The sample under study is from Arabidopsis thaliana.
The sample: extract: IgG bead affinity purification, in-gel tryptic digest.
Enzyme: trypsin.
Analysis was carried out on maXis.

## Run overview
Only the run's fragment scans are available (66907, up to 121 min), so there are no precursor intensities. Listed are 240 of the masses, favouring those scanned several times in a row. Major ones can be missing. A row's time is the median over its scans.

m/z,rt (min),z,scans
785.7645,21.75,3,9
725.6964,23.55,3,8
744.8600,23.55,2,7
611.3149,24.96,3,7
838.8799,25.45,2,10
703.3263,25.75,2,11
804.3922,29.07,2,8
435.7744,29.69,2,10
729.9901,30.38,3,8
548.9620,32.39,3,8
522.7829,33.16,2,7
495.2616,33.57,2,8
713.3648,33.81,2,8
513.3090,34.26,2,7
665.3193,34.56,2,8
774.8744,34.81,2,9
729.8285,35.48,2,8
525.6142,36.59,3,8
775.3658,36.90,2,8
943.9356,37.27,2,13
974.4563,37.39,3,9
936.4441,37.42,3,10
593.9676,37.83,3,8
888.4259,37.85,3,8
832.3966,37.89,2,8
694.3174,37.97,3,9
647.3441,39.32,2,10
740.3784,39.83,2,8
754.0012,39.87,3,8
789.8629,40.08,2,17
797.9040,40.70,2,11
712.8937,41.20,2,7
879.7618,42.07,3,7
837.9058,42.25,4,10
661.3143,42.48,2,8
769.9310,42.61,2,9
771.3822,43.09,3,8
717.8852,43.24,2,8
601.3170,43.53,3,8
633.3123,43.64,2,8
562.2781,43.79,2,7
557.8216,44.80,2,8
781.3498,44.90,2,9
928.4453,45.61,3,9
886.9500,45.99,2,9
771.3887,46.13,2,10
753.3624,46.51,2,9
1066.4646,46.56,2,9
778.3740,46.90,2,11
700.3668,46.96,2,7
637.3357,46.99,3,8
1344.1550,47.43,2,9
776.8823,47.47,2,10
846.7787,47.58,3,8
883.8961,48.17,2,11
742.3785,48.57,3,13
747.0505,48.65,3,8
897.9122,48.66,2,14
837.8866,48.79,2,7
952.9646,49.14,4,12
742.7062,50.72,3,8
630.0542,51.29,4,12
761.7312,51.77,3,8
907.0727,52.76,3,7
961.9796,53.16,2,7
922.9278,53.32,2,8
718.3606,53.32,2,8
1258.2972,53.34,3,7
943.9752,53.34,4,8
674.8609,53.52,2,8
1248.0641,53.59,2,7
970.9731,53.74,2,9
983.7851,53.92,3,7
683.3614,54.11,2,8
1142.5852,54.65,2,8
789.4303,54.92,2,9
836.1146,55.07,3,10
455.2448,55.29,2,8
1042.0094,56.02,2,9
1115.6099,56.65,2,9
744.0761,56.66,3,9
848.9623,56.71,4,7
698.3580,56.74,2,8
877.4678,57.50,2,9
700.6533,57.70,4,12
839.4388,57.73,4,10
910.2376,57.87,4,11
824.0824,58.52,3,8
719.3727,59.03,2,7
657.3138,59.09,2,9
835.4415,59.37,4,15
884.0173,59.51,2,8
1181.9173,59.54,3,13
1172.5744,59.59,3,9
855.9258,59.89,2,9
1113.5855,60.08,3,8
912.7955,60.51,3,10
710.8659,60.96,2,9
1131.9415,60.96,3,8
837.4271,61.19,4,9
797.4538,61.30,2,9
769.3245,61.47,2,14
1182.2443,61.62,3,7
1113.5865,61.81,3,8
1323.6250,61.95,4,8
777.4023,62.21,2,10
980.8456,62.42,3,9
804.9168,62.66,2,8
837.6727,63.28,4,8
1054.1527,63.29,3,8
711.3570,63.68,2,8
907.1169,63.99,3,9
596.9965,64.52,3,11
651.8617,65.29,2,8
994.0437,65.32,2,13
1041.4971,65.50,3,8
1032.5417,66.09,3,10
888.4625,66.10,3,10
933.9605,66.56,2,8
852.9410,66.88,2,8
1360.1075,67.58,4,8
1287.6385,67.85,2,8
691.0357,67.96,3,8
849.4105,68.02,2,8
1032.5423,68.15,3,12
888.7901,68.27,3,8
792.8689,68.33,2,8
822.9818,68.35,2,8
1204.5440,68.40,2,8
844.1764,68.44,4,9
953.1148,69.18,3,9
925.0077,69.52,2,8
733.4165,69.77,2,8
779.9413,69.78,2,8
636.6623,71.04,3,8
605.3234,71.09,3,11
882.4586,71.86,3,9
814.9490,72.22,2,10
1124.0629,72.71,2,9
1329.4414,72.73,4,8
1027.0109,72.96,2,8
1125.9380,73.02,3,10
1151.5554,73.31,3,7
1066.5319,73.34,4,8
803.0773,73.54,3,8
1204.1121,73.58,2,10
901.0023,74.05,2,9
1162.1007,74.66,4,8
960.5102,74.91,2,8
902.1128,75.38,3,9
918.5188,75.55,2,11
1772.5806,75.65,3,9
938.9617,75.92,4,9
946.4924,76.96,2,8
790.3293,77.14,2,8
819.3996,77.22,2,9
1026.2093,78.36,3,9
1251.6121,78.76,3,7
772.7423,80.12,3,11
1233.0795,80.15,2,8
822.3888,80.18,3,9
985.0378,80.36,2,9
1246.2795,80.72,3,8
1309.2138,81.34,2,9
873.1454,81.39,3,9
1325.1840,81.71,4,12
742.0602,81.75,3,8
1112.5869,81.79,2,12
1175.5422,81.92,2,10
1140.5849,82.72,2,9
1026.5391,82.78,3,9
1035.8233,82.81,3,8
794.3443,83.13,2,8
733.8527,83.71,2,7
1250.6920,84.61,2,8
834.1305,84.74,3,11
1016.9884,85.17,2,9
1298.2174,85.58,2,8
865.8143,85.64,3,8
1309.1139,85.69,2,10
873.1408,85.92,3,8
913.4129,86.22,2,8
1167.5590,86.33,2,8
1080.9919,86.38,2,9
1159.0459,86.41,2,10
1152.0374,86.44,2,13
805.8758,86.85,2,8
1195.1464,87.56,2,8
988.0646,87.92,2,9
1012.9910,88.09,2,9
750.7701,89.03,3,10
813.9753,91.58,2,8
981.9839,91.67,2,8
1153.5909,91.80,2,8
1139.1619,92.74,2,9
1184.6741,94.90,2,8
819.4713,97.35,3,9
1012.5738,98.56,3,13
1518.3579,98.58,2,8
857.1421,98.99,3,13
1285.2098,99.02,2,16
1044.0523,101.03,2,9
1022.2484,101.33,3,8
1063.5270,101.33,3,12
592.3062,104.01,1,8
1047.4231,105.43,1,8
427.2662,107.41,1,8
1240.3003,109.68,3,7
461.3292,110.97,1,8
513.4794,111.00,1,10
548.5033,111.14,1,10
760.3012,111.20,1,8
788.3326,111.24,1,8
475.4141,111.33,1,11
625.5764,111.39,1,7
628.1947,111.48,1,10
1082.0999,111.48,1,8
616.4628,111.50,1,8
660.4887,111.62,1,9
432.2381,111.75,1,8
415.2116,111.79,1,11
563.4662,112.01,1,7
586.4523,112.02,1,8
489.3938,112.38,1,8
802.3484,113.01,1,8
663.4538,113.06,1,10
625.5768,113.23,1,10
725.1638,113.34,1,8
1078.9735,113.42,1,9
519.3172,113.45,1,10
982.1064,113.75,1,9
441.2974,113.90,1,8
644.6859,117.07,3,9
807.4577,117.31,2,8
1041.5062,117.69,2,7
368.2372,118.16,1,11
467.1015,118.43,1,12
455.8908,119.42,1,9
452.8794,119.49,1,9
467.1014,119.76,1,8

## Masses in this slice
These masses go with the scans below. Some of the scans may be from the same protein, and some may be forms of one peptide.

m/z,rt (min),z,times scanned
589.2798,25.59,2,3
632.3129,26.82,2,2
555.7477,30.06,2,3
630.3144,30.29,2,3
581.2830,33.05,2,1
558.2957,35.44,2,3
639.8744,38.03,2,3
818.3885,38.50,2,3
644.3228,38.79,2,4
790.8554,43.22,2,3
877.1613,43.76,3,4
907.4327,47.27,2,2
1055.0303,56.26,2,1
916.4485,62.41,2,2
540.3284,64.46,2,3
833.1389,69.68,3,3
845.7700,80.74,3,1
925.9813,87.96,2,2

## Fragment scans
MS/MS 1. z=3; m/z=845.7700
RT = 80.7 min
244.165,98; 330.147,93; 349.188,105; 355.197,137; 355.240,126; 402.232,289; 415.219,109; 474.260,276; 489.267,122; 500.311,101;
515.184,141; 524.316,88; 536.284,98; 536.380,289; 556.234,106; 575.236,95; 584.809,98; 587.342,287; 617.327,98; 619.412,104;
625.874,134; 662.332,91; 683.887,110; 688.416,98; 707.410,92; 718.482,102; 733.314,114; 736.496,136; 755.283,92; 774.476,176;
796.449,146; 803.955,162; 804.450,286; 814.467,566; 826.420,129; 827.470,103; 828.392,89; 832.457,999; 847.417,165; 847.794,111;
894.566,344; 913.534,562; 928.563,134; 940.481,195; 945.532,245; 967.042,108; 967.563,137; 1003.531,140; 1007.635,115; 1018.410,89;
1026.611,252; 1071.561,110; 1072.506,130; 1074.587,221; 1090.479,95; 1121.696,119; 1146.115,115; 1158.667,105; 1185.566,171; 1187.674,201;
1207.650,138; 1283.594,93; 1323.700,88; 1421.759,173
Leading candidate: NMPMTPESALLYLELPSSVLMAK
Reliability: 0.90
Alternative assignments: none close
Source protein: BTB/POZ domain-containing protein POB1 (POB1, Q9FPW6)
Peaks accounted for: 349.19: y3, 832.46: y8, 945.53: y9, 1074.59: y10, 1187.67: y11, 575.24: b5, 1185.57: b11

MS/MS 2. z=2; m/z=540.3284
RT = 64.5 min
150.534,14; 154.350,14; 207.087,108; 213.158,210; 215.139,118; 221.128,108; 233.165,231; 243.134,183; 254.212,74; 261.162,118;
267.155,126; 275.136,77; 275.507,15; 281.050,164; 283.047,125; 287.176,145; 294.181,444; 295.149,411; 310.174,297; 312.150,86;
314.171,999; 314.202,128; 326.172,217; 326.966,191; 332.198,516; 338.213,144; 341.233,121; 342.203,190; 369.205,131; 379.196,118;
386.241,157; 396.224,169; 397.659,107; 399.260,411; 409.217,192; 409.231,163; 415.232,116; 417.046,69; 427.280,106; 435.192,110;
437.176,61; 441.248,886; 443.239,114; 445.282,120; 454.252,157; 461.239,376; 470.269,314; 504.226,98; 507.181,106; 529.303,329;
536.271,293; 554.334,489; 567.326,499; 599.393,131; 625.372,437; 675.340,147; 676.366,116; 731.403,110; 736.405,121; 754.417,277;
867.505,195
Leading candidate: LVLEALFFK
Reliability: 0.99
Alternative assignments: none close
Source protein: BTB/POZ domain-containing protein POB1 (POB1, Q9FPW6)
Peaks accounted for: 294.18: y2, 441.25: y3, 554.33: y4, 625.37: y5, 754.42: y6, 867.51: y7, 213.16: b2, 736.41: y6-18, 314.17: int LEA, 332.20: int ALF, 342.20: int VLE, 461.24: int EALF

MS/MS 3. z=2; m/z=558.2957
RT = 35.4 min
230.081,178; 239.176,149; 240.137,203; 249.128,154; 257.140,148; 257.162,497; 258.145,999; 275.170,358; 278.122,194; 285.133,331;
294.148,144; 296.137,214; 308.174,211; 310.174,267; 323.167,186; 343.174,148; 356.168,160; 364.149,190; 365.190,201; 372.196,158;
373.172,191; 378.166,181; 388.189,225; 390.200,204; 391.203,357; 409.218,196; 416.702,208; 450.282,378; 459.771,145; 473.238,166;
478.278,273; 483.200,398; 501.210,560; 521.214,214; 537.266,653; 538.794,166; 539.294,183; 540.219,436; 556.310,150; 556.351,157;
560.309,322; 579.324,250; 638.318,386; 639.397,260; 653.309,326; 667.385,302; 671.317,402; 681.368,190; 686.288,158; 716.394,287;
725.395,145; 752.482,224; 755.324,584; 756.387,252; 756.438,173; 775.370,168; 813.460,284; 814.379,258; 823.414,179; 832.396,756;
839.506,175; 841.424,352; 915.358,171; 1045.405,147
Leading candidate: GLIGHTFDQK
Reliability: 0.99
Alternative assignments: none close
Source protein: ATP-citrate synthase beta chain protein 2 (ACLB-2, Q9FGX1) (or a close relative)
Peaks accounted for: 275.17: y2, 390.20: y3, 537.27: y4, 638.32: y5, 775.37: y6, 388.19: y6^2+, 832.40: y7, 416.70: y7^2+, 473.24: y8^2+, 478.28: b5, 579.32: b6, 841.42: b8, 257.16: y2-18, 258.15: y2-17, 373.17: y3-17, 814.38: y7-18, 823.41: b8-18, 450.28: a5, 296.14: int GHT, 308.17: int IGH, 364.15: int TFD, 409.22: int IGHT, 501.21: int HTFD

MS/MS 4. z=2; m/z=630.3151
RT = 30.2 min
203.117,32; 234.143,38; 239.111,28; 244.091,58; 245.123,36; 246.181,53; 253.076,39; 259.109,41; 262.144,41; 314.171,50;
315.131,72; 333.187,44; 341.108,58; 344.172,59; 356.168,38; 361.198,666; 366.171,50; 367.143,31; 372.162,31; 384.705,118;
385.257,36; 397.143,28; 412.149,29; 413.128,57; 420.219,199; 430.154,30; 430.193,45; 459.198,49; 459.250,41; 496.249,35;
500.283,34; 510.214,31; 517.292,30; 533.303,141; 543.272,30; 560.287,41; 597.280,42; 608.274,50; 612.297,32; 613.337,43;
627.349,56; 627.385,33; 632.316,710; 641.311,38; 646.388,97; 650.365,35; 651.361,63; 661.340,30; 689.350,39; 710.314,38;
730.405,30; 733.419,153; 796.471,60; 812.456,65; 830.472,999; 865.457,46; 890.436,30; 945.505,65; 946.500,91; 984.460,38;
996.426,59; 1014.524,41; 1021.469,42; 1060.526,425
Leading candidate: AQDDPSLISASR
Reliability: 0.99
Alternative assignments: none close
Source protein: GBF-interacting protein 1-like (GIP1L, A4FVR1)
Peaks accounted for: 333.19: y3, 420.22: y4, 533.30: y5, 646.39: y6, 733.42: y7, 830.47: y8, 945.51: y9, 1060.53: y10, 315.13: b3, 430.15: b4, 245.12: y2-17, 812.46: y8-18, 412.15: b4-18, 413.13: b4-17, 244.09: int QD

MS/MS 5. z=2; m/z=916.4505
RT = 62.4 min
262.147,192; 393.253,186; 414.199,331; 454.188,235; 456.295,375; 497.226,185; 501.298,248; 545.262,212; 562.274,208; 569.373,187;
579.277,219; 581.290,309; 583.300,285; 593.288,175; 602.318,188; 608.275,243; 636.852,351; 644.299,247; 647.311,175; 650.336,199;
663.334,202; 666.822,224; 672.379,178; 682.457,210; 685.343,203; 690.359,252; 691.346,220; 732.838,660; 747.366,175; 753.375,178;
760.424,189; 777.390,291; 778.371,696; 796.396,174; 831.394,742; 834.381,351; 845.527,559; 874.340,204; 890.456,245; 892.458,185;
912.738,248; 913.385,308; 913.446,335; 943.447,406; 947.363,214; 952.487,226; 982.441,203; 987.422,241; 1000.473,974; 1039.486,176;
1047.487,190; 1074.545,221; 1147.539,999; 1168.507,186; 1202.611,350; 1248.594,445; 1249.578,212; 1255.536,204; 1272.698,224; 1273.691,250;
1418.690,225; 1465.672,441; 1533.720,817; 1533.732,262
Leading candidate: GLQN[Deamidated]GLTFGSFDSNFVK
Reliability: 0.99
Alternative assignments: none close
Source protein: GBF-interacting protein 1-like (GIP1L, A4FVR1)
Peaks accounted for: 393.25: y3, 943.45: y8, 1000.47: y9, 1147.54: y10, 1248.59: y11, 1418.69: y13, 1533.72: y14, 831.39: y15^2+, 414.20: b4, 685.34: b7, 691.35: y6-18, 454.19: b5-17

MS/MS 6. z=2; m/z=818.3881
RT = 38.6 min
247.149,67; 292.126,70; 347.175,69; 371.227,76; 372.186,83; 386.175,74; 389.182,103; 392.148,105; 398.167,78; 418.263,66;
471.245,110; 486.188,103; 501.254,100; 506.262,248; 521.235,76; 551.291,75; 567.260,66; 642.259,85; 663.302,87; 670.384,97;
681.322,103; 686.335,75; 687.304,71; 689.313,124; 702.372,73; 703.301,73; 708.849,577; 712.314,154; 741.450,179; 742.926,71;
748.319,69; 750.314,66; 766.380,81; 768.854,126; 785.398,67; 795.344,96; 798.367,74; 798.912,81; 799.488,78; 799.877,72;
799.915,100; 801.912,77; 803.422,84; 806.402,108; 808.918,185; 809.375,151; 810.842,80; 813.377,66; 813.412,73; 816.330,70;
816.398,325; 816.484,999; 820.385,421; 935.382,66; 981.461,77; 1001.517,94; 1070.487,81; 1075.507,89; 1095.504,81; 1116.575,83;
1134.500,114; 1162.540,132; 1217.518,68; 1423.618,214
Leading candidate: VLTC[Carbamidomethyl]SDFEHEIASK
Reliability: 0.90
Alternative assignments: none close
Source protein: BTB/POZ domain-containing protein POB1 (POB1, Q9FPW6)
Peaks accounted for: 418.26: y4, 813.41: y7, 1075.51: y9, 1162.54: y10, 1423.62: y12, 712.31: y12^2+, 768.85: y13^2+, 703.30: y12-18^2+

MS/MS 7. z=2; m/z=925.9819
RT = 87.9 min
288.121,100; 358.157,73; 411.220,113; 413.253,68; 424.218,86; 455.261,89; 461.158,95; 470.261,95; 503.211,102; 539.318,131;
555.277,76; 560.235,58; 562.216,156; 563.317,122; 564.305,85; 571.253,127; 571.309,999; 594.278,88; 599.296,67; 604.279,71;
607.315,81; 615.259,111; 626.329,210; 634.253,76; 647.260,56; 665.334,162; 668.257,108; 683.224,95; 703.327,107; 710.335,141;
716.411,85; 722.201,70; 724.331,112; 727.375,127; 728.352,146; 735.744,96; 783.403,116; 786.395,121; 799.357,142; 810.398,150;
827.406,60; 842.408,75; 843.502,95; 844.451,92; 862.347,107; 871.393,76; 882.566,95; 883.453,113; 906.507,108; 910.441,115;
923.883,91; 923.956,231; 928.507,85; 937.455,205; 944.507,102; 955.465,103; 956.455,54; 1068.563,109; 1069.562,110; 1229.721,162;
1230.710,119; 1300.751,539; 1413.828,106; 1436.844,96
Leading candidate: QEIDEIVQIGYLNGLF
Reliability: 0.85
Alternative assignments: another sequence or form [0.15]
Source protein: ATP-citrate synthase beta chain protein 2 (ACLB-2, Q9FGX1) (or a close relative)
Peaks accounted for: 563.32: y5, 783.40: y7, 615.26: b5, 728.35: b6, 827.41: b7, 955.47: b8, 1068.56: b9, 710.34: b6-18, 810.40: b7-17, 937.46: b8-18, 1069.56: b9 isotope

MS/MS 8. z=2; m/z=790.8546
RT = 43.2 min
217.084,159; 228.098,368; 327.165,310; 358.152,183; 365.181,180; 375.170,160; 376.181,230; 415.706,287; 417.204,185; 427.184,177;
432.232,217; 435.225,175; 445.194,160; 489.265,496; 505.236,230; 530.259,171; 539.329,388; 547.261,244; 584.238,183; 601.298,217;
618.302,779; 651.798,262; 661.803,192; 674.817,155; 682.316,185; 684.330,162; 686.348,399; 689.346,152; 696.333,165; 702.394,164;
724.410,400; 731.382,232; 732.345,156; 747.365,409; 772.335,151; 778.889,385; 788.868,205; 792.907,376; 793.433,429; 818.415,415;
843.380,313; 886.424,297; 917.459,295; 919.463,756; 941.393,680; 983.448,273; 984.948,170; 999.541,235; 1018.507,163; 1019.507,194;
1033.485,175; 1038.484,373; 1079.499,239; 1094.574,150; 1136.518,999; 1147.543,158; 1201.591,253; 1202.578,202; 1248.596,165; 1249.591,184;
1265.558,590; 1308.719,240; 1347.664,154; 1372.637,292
Leading candidate: SEVEGC[Carbamidomethyl]TSIADWAR
Reliability: 0.99
Alternative assignments: none close
Source protein: BTB/POZ domain-containing protein POB1 (POB1, Q9FPW6)
Peaks accounted for: 432.23: y3, 547.26: y4, 618.30: y5, 731.38: y6, 818.42: y7, 919.46: y8, 1079.50: y9, 1136.52: y10, 1265.56: y11, 217.08: b2, 445.19: b4, 427.18: b4-18

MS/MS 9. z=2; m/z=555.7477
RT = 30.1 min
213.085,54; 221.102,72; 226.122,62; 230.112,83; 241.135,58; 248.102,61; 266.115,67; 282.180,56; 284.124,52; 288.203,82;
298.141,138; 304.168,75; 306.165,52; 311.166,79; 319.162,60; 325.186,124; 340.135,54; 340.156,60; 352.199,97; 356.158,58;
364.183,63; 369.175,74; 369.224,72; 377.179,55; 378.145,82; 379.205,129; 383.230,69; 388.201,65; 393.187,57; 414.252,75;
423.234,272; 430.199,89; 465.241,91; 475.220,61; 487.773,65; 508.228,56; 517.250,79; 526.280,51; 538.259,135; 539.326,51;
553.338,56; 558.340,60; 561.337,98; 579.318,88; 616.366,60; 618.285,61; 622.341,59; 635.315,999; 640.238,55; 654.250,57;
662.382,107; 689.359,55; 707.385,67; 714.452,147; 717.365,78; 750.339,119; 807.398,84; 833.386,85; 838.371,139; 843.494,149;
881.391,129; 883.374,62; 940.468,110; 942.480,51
Leading candidate: TQMDPDFTR
Reliability: 0.99
Alternative assignments: none close
Source protein: BTB/POZ domain-containing protein POB1 (POB1, Q9FPW6)
Peaks accounted for: 423.23: y3, 538.26: y4, 635.32: y5, 750.34: y6, 881.39: y7, 230.11: b2, 618.29: y5-17, 213.09: b2-17

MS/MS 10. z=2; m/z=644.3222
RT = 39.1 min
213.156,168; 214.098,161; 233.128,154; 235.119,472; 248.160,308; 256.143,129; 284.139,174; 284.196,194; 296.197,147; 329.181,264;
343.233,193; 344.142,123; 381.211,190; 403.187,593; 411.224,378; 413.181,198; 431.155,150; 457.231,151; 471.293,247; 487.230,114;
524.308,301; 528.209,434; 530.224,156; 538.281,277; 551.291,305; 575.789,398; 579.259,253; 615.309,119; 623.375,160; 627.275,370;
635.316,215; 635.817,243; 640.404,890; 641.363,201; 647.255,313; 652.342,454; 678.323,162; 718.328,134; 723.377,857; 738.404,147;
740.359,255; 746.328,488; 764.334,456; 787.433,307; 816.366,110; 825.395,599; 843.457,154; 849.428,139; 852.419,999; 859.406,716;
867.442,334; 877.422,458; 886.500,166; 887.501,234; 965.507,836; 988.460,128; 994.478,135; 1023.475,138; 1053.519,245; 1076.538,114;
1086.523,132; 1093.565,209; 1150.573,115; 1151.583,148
Leading candidate: HPWEDVLYTK
Reliability: 0.99
Alternative assignments: none close
Source protein: ATP-citrate synthase beta chain protein 2 (ACLB-2, Q9FGX1) (or a close relative)
Peaks accounted for: 248.16: y2, 411.22: y3, 524.31: y4, 623.38: y5, 738.40: y6, 867.44: y7, 1053.52: y8, 1150.57: y9, 575.79: y9^2+, 235.12: b2, 764.33: b6, 877.42: b7, 849.43: y7-18, 403.19: b3-18, 647.26: b5-18, 746.33: b6-18, 859.41: b7-18, 635.32: p-18^2+, 635.82: p-17^2+, 344.14: int EDV, 413.18: int PWE, 431.16: int WED, 457.23: int EDVL, 528.21: int PWED, 530.22: int WEDV, 627.28: int PWEDV, 740.36: int PWEDVL, 1151.58: y9 isotope

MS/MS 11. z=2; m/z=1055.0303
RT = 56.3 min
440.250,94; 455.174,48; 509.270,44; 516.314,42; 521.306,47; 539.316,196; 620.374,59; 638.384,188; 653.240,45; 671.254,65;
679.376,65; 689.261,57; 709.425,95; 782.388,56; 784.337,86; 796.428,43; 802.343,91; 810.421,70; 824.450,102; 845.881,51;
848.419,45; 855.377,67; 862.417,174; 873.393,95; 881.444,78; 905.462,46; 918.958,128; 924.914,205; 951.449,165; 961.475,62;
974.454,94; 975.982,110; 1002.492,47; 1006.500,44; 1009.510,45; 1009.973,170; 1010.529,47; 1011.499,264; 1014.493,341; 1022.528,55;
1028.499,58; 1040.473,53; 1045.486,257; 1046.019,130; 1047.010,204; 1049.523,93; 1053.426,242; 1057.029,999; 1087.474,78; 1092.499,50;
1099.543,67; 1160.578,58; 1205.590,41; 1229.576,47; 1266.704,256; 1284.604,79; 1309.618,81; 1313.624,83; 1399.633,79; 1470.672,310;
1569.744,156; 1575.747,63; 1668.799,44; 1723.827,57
Leading candidate: not identified
A peptide near this m/z would explain some peaks: VSGPVVVADGM[Oxidation]AGAAMYELVR [z=2] - 440.25: b5, 516.31: y4, 539.32: b6, 638.38: b7, 679.38: y5, 709.43: b8, 810.42: y6, 824.45: b9, 1009.51: y9, 1099.54: b12, 1284.60: y12, 1399.63: y13, 1470.67: y14, 1569.74: y15, 1668.80: y16

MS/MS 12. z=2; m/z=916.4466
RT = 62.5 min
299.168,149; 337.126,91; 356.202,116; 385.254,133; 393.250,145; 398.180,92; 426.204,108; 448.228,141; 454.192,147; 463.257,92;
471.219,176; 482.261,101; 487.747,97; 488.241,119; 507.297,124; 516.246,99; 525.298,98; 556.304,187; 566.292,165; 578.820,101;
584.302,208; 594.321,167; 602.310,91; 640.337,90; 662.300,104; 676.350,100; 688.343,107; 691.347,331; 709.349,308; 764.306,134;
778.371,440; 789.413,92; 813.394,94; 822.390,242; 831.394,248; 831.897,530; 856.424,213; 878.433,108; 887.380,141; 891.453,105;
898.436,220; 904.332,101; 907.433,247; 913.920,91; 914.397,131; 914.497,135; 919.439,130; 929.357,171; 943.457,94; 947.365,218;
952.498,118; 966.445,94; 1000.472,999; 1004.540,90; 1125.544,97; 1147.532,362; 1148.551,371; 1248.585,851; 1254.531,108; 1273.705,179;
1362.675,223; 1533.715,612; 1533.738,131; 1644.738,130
The same precursor as scan 5 and at about the same time. The peaks in common include scan 5's y3, y8, y9, y10, y11, y14 and y15^2+.
Leading candidate: GLQN[Deamidated]GLTFGSFDSNFVK
Reliability: 0.95
Alternative assignments: none close
Source protein: GBF-interacting protein 1-like (GIP1L, A4FVR1)
Peaks accounted for: 393.25: y3, 507.30: y4, 594.32: y5, 709.35: y6, 856.42: y7, 943.46: y8, 1000.47: y9, 1147.53: y10, 1248.59: y11, 1533.72: y14, 831.39: y15^2+, 299.17: b3, 471.22: b5, 584.30: b6, 691.35: y6-18, 1644.74: y15-17, 822.39: y15-18^2+, 454.19: b5-17, 566.29: b6-18, 556.30: a6, 907.43: p-18^2+

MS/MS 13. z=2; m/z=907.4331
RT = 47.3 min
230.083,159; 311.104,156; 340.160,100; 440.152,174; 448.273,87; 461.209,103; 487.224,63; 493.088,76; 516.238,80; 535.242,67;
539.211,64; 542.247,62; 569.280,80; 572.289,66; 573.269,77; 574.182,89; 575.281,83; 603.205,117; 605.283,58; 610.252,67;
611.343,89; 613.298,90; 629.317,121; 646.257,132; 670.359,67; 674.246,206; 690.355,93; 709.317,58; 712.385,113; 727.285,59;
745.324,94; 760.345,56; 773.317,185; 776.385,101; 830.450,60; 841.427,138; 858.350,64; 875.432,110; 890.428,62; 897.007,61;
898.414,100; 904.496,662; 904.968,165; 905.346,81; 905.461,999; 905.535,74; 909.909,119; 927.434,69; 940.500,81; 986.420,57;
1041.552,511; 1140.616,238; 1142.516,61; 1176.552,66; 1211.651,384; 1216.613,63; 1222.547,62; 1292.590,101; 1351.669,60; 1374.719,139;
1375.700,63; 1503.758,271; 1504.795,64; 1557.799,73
Leading candidate: YM[Oxidation]EYAVTVETYTLSK
Reliability: 0.99
Alternative assignments: none close
Source protein: ATP-citrate synthase beta chain protein 2 (ACLB-2, Q9FGX1)
Peaks accounted for: 448.27: y4, 611.34: y5, 712.39: y6, 841.43: y7, 940.50: y8, 1041.55: y9, 1140.62: y10, 1211.65: y11, 1374.72: y12, 1503.76: y13, 311.10: b2, 440.15: b3, 603.21: b4, 674.25: b5, 773.32: b6, 539.21: b4-64, 610.25: b5-64, 709.32: b6-64, 646.26: a5, 745.32: a6, 875.43: p-64^2+, 898.41: p-18^2+

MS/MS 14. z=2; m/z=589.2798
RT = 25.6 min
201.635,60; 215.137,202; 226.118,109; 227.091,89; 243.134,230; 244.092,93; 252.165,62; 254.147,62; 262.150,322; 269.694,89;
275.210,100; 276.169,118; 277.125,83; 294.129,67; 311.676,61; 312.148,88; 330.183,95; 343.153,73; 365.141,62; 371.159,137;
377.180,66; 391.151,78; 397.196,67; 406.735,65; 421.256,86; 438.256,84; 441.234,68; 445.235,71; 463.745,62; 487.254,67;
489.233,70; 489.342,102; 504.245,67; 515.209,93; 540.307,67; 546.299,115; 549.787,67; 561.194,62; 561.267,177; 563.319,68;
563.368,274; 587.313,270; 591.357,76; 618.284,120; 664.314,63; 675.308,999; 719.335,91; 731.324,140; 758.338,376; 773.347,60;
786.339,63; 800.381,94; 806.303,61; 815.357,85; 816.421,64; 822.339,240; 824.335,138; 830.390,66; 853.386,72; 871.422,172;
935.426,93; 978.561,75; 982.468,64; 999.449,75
Leading candidate: IEIM[Oxidation]GGPSDSR
Reliability: 0.99
Alternative assignments: none close
Source protein: BTB/POZ domain-containing protein POB1 (POB1, Q9FPW6)
Peaks accounted for: 262.15: y2, 377.18: y3, 561.27: y5, 618.28: y6, 675.31: y7, 822.34: y8, 935.43: y9, 243.13: b2, 758.34: y8-64, 871.42: y9-64, 215.14: a2

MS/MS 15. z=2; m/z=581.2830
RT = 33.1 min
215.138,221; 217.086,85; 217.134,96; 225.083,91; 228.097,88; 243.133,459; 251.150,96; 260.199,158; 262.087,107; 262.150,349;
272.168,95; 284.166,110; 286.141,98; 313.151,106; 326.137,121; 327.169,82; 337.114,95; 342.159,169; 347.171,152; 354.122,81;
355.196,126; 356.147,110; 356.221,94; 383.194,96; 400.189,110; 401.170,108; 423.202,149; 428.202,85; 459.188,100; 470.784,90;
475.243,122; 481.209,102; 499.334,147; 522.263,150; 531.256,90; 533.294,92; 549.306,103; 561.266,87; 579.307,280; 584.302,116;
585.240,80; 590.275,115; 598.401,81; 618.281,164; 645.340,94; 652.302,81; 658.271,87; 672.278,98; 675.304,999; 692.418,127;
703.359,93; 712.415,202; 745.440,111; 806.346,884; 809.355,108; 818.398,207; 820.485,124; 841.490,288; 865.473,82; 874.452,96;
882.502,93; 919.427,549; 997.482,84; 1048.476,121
Relative to scan 14, the neutral mass is about 15.99 Da lighter. Recurring here: that scan's b2, y2, y5, y6 and y7. Moved by the same mass: that scan's y8 to 806.35, y9 to 919.43.
Leading candidate: IEIMGGPSDSR
Reliability: 0.99
Alternative assignments: none close
Source protein: BTB/POZ domain-containing protein POB1 (POB1, Q9FPW6)
Peaks accounted for: 262.15: y2, 561.27: y5, 618.28: y6, 675.30: y7, 806.35: y8, 919.43: y9, 1048.48: y10, 243.13: b2, 356.22: b3, 658.27: y7-17, 215.14: a2

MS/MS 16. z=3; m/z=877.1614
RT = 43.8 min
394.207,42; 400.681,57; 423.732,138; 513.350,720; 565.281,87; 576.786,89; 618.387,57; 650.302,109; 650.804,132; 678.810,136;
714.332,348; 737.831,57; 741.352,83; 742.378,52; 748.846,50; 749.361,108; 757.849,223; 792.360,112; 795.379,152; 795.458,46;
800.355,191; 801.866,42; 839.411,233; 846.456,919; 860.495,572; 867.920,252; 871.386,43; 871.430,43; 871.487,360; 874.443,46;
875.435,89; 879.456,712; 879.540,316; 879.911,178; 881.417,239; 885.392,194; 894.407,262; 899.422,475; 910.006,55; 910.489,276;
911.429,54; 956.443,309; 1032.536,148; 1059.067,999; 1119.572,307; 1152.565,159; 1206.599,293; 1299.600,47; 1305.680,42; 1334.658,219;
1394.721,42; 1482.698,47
Leading candidate: none found

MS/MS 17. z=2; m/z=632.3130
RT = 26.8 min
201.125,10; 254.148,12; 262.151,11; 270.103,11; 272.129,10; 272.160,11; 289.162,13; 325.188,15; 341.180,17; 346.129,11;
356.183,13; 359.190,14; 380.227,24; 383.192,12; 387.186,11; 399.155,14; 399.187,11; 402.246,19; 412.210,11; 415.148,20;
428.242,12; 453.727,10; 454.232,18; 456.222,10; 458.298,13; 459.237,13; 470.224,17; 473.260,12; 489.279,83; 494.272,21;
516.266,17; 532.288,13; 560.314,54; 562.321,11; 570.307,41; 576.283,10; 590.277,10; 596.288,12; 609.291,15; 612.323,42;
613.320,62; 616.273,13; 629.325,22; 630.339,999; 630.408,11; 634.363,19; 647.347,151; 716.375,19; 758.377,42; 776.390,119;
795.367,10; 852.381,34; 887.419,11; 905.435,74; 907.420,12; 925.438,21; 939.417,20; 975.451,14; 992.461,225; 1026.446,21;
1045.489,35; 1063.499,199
Leading candidate: SLASEESASLNR
Reliability: 0.99
Alternative assignments: none close
Source protein: BTB/POZ domain-containing protein POB1 (POB1, Q9FPW6)
Peaks accounted for: 289.16: y2, 402.25: y3, 489.28: y4, 560.31: y5, 647.35: y6, 776.39: y7, 905.44: y8, 992.46: y9, 1063.50: y10, 201.13: b2, 272.16: b3, 359.19: b4, 758.38: y7-18, 887.42: y8-18, 1045.49: y10-18, 254.15: b3-18, 341.18: b4-18, 470.22: b5-18

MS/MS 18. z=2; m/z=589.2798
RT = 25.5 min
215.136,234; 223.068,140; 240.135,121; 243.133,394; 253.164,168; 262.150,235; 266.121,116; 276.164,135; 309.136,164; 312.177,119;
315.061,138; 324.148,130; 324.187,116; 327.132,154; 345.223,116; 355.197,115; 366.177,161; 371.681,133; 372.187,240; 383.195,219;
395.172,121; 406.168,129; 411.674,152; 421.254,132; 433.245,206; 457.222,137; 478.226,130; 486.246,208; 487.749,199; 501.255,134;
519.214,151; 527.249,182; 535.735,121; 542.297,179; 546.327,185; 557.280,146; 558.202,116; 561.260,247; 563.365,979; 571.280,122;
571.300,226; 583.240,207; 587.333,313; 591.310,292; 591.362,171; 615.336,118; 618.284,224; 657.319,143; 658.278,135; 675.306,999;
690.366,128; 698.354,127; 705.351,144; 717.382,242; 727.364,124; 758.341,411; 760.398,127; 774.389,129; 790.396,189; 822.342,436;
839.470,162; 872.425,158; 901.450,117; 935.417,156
Same precursor as scan 14 and at about the same time. Shared peaks include that scan's b2, y2, y5, y6, y7, y8 and y9.
Leading candidate: IEIM[Oxidation]GGPSDSR
Reliability: 0.99
Alternative assignments: none close
Source protein: BTB/POZ domain-containing protein POB1 (POB1, Q9FPW6)
Peaks accounted for: 262.15: y2, 561.26: y5, 618.28: y6, 675.31: y7, 822.34: y8, 411.67: y8^2+, 935.42: y9, 243.13: b2, 658.28: y7-17, 758.34: y8-64, 215.14: a2, 557.28: p-64^2+

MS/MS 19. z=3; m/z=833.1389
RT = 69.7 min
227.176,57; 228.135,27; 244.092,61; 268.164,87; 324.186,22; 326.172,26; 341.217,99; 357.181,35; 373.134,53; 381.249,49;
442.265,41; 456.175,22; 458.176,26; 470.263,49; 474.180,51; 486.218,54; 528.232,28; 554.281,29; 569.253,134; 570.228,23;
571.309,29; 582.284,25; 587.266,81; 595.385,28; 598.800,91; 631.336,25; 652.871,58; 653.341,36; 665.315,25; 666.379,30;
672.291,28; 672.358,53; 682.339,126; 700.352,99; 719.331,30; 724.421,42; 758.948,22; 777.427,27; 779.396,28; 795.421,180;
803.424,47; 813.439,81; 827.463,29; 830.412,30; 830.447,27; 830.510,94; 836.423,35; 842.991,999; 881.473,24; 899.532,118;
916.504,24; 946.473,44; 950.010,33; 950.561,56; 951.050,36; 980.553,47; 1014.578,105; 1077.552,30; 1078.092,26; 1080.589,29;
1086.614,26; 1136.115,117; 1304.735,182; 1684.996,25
Leading candidate: LINEETIPAVLPQVVELLNHQK
Reliability: 0.90
Alternative assignments: none close
Source protein: AP-4 complex subunit epsilon (At1g31730, Q8L7A9)
Peaks accounted for: 881.47: y7, 980.55: y8, 1304.74: y11, 652.87: y11^2+, 758.95: y13^2+, 1685.00: y15, 842.99: y15^2+, 899.53: y16^2+, 1014.58: y18^2+, 1136.12: y20^2+, 227.18: b2, 341.22: b3, 470.26: b4, 700.35: b6, 813.44: b7, 1080.59: b10, 582.28: b5-17, 682.34: b6-18, 795.42: b7-18, 442.27: a4, 672.36: a6, 827.46: p-17^3+, 228.14: int IN, 244.09: int NE, 268.16: int PAV, 373.13: int NEE, 381.25: int IPAV, 474.18: int NEET, 486.22: int INEE, 666.38: int PQVVEL

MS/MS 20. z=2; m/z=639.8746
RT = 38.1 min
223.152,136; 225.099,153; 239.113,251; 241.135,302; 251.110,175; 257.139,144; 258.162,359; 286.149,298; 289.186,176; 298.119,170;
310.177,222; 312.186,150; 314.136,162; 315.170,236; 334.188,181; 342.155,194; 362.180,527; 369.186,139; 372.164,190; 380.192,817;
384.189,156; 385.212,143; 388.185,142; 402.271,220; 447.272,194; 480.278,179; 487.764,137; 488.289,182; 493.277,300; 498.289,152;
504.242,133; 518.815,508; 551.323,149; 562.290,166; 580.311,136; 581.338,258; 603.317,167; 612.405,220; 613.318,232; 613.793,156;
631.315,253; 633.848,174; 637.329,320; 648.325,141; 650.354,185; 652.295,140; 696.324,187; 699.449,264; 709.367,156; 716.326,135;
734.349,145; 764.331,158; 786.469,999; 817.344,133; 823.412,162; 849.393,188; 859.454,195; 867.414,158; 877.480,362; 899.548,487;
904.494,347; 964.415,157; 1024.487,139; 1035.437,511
Leading candidate: ELHISSPILAAK
Reliability: 0.99
Alternative assignments: none close
Source protein: BTB/POZ domain-containing protein POB1 (POB1, Q9FPW6) (or a close relative)
Peaks accounted for: 289.19: y3, 402.27: y4, 612.41: y6, 699.45: y7, 786.47: y8, 899.55: y9, 518.82: y10^2+, 380.19: b3, 493.28: b4, 580.31: b5, 877.48: b8, 362.18: b3-18, 562.29: b5-18, 859.45: b8-18

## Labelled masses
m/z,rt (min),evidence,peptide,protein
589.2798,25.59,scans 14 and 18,IEIM[Oxidation]GGPSDSR,POB1
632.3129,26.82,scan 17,SLASEESASLNR,POB1
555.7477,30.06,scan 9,TQMDPDFTR,POB1
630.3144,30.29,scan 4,AQDDPSLISASR,GIP1L
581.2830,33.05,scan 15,IEIMGGPSDSR,POB1
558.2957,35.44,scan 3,GLIGHTFDQK,ACLB-2 (or a close relative)
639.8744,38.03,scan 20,ELHISSPILAAK,POB1 (or a close relative)
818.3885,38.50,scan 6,VLTC[Carbamidomethyl]SDFEHEIASK,POB1
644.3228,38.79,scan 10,HPWEDVLYTK,ACLB-2 (or a close relative)
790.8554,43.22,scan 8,SEVEGC[Carbamidomethyl]TSIADWAR,POB1
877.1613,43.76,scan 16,unlabelled,-
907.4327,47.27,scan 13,YM[Oxidation]EYAVTVETYTLSK,ACLB-2
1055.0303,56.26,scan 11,unlabelled,-
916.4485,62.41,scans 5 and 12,GLQN[Deamidated]GLTFGSFDSNFVK,GIP1L
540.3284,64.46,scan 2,LVLEALFFK,POB1
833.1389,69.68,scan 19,LINEETIPAVLPQVVELLNHQK,At1g31730
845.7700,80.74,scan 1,NMPMTPESALLYLELPSSVLMAK,POB1
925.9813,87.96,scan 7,QEIDEIVQIGYLNGLF,ACLB-2 (or a close relative)

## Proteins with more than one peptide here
- Scans 1, 2, 6, 8, 9, 14, 15, 17, 18 and 20: 8 peptides of BTB/POZ domain-containing protein POB1 (POB1, Q9FPW6). These scans cover residues 15-23, 48-72, 155-166, 243-265, 360-382 and 391-402 of its 561 residues. 1 of the peptides could also come from a close relative.
- Scans 3, 7, 10 and 13: 4 peptides of ATP-citrate synthase beta chain protein 2 (ACLB-2, Q9FGX1). These scans cover residues 516-530, 559-574, 581-590 and 599-608 of its 608 residues. 3 of the peptides could also come from a close relative.
- Scans 4, 5 and 12: 2 peptides of GBF-interacting protein 1-like (GIP1L, A4FVR1). These scans cover residues 154-165 and 210-226 of its 575 residues.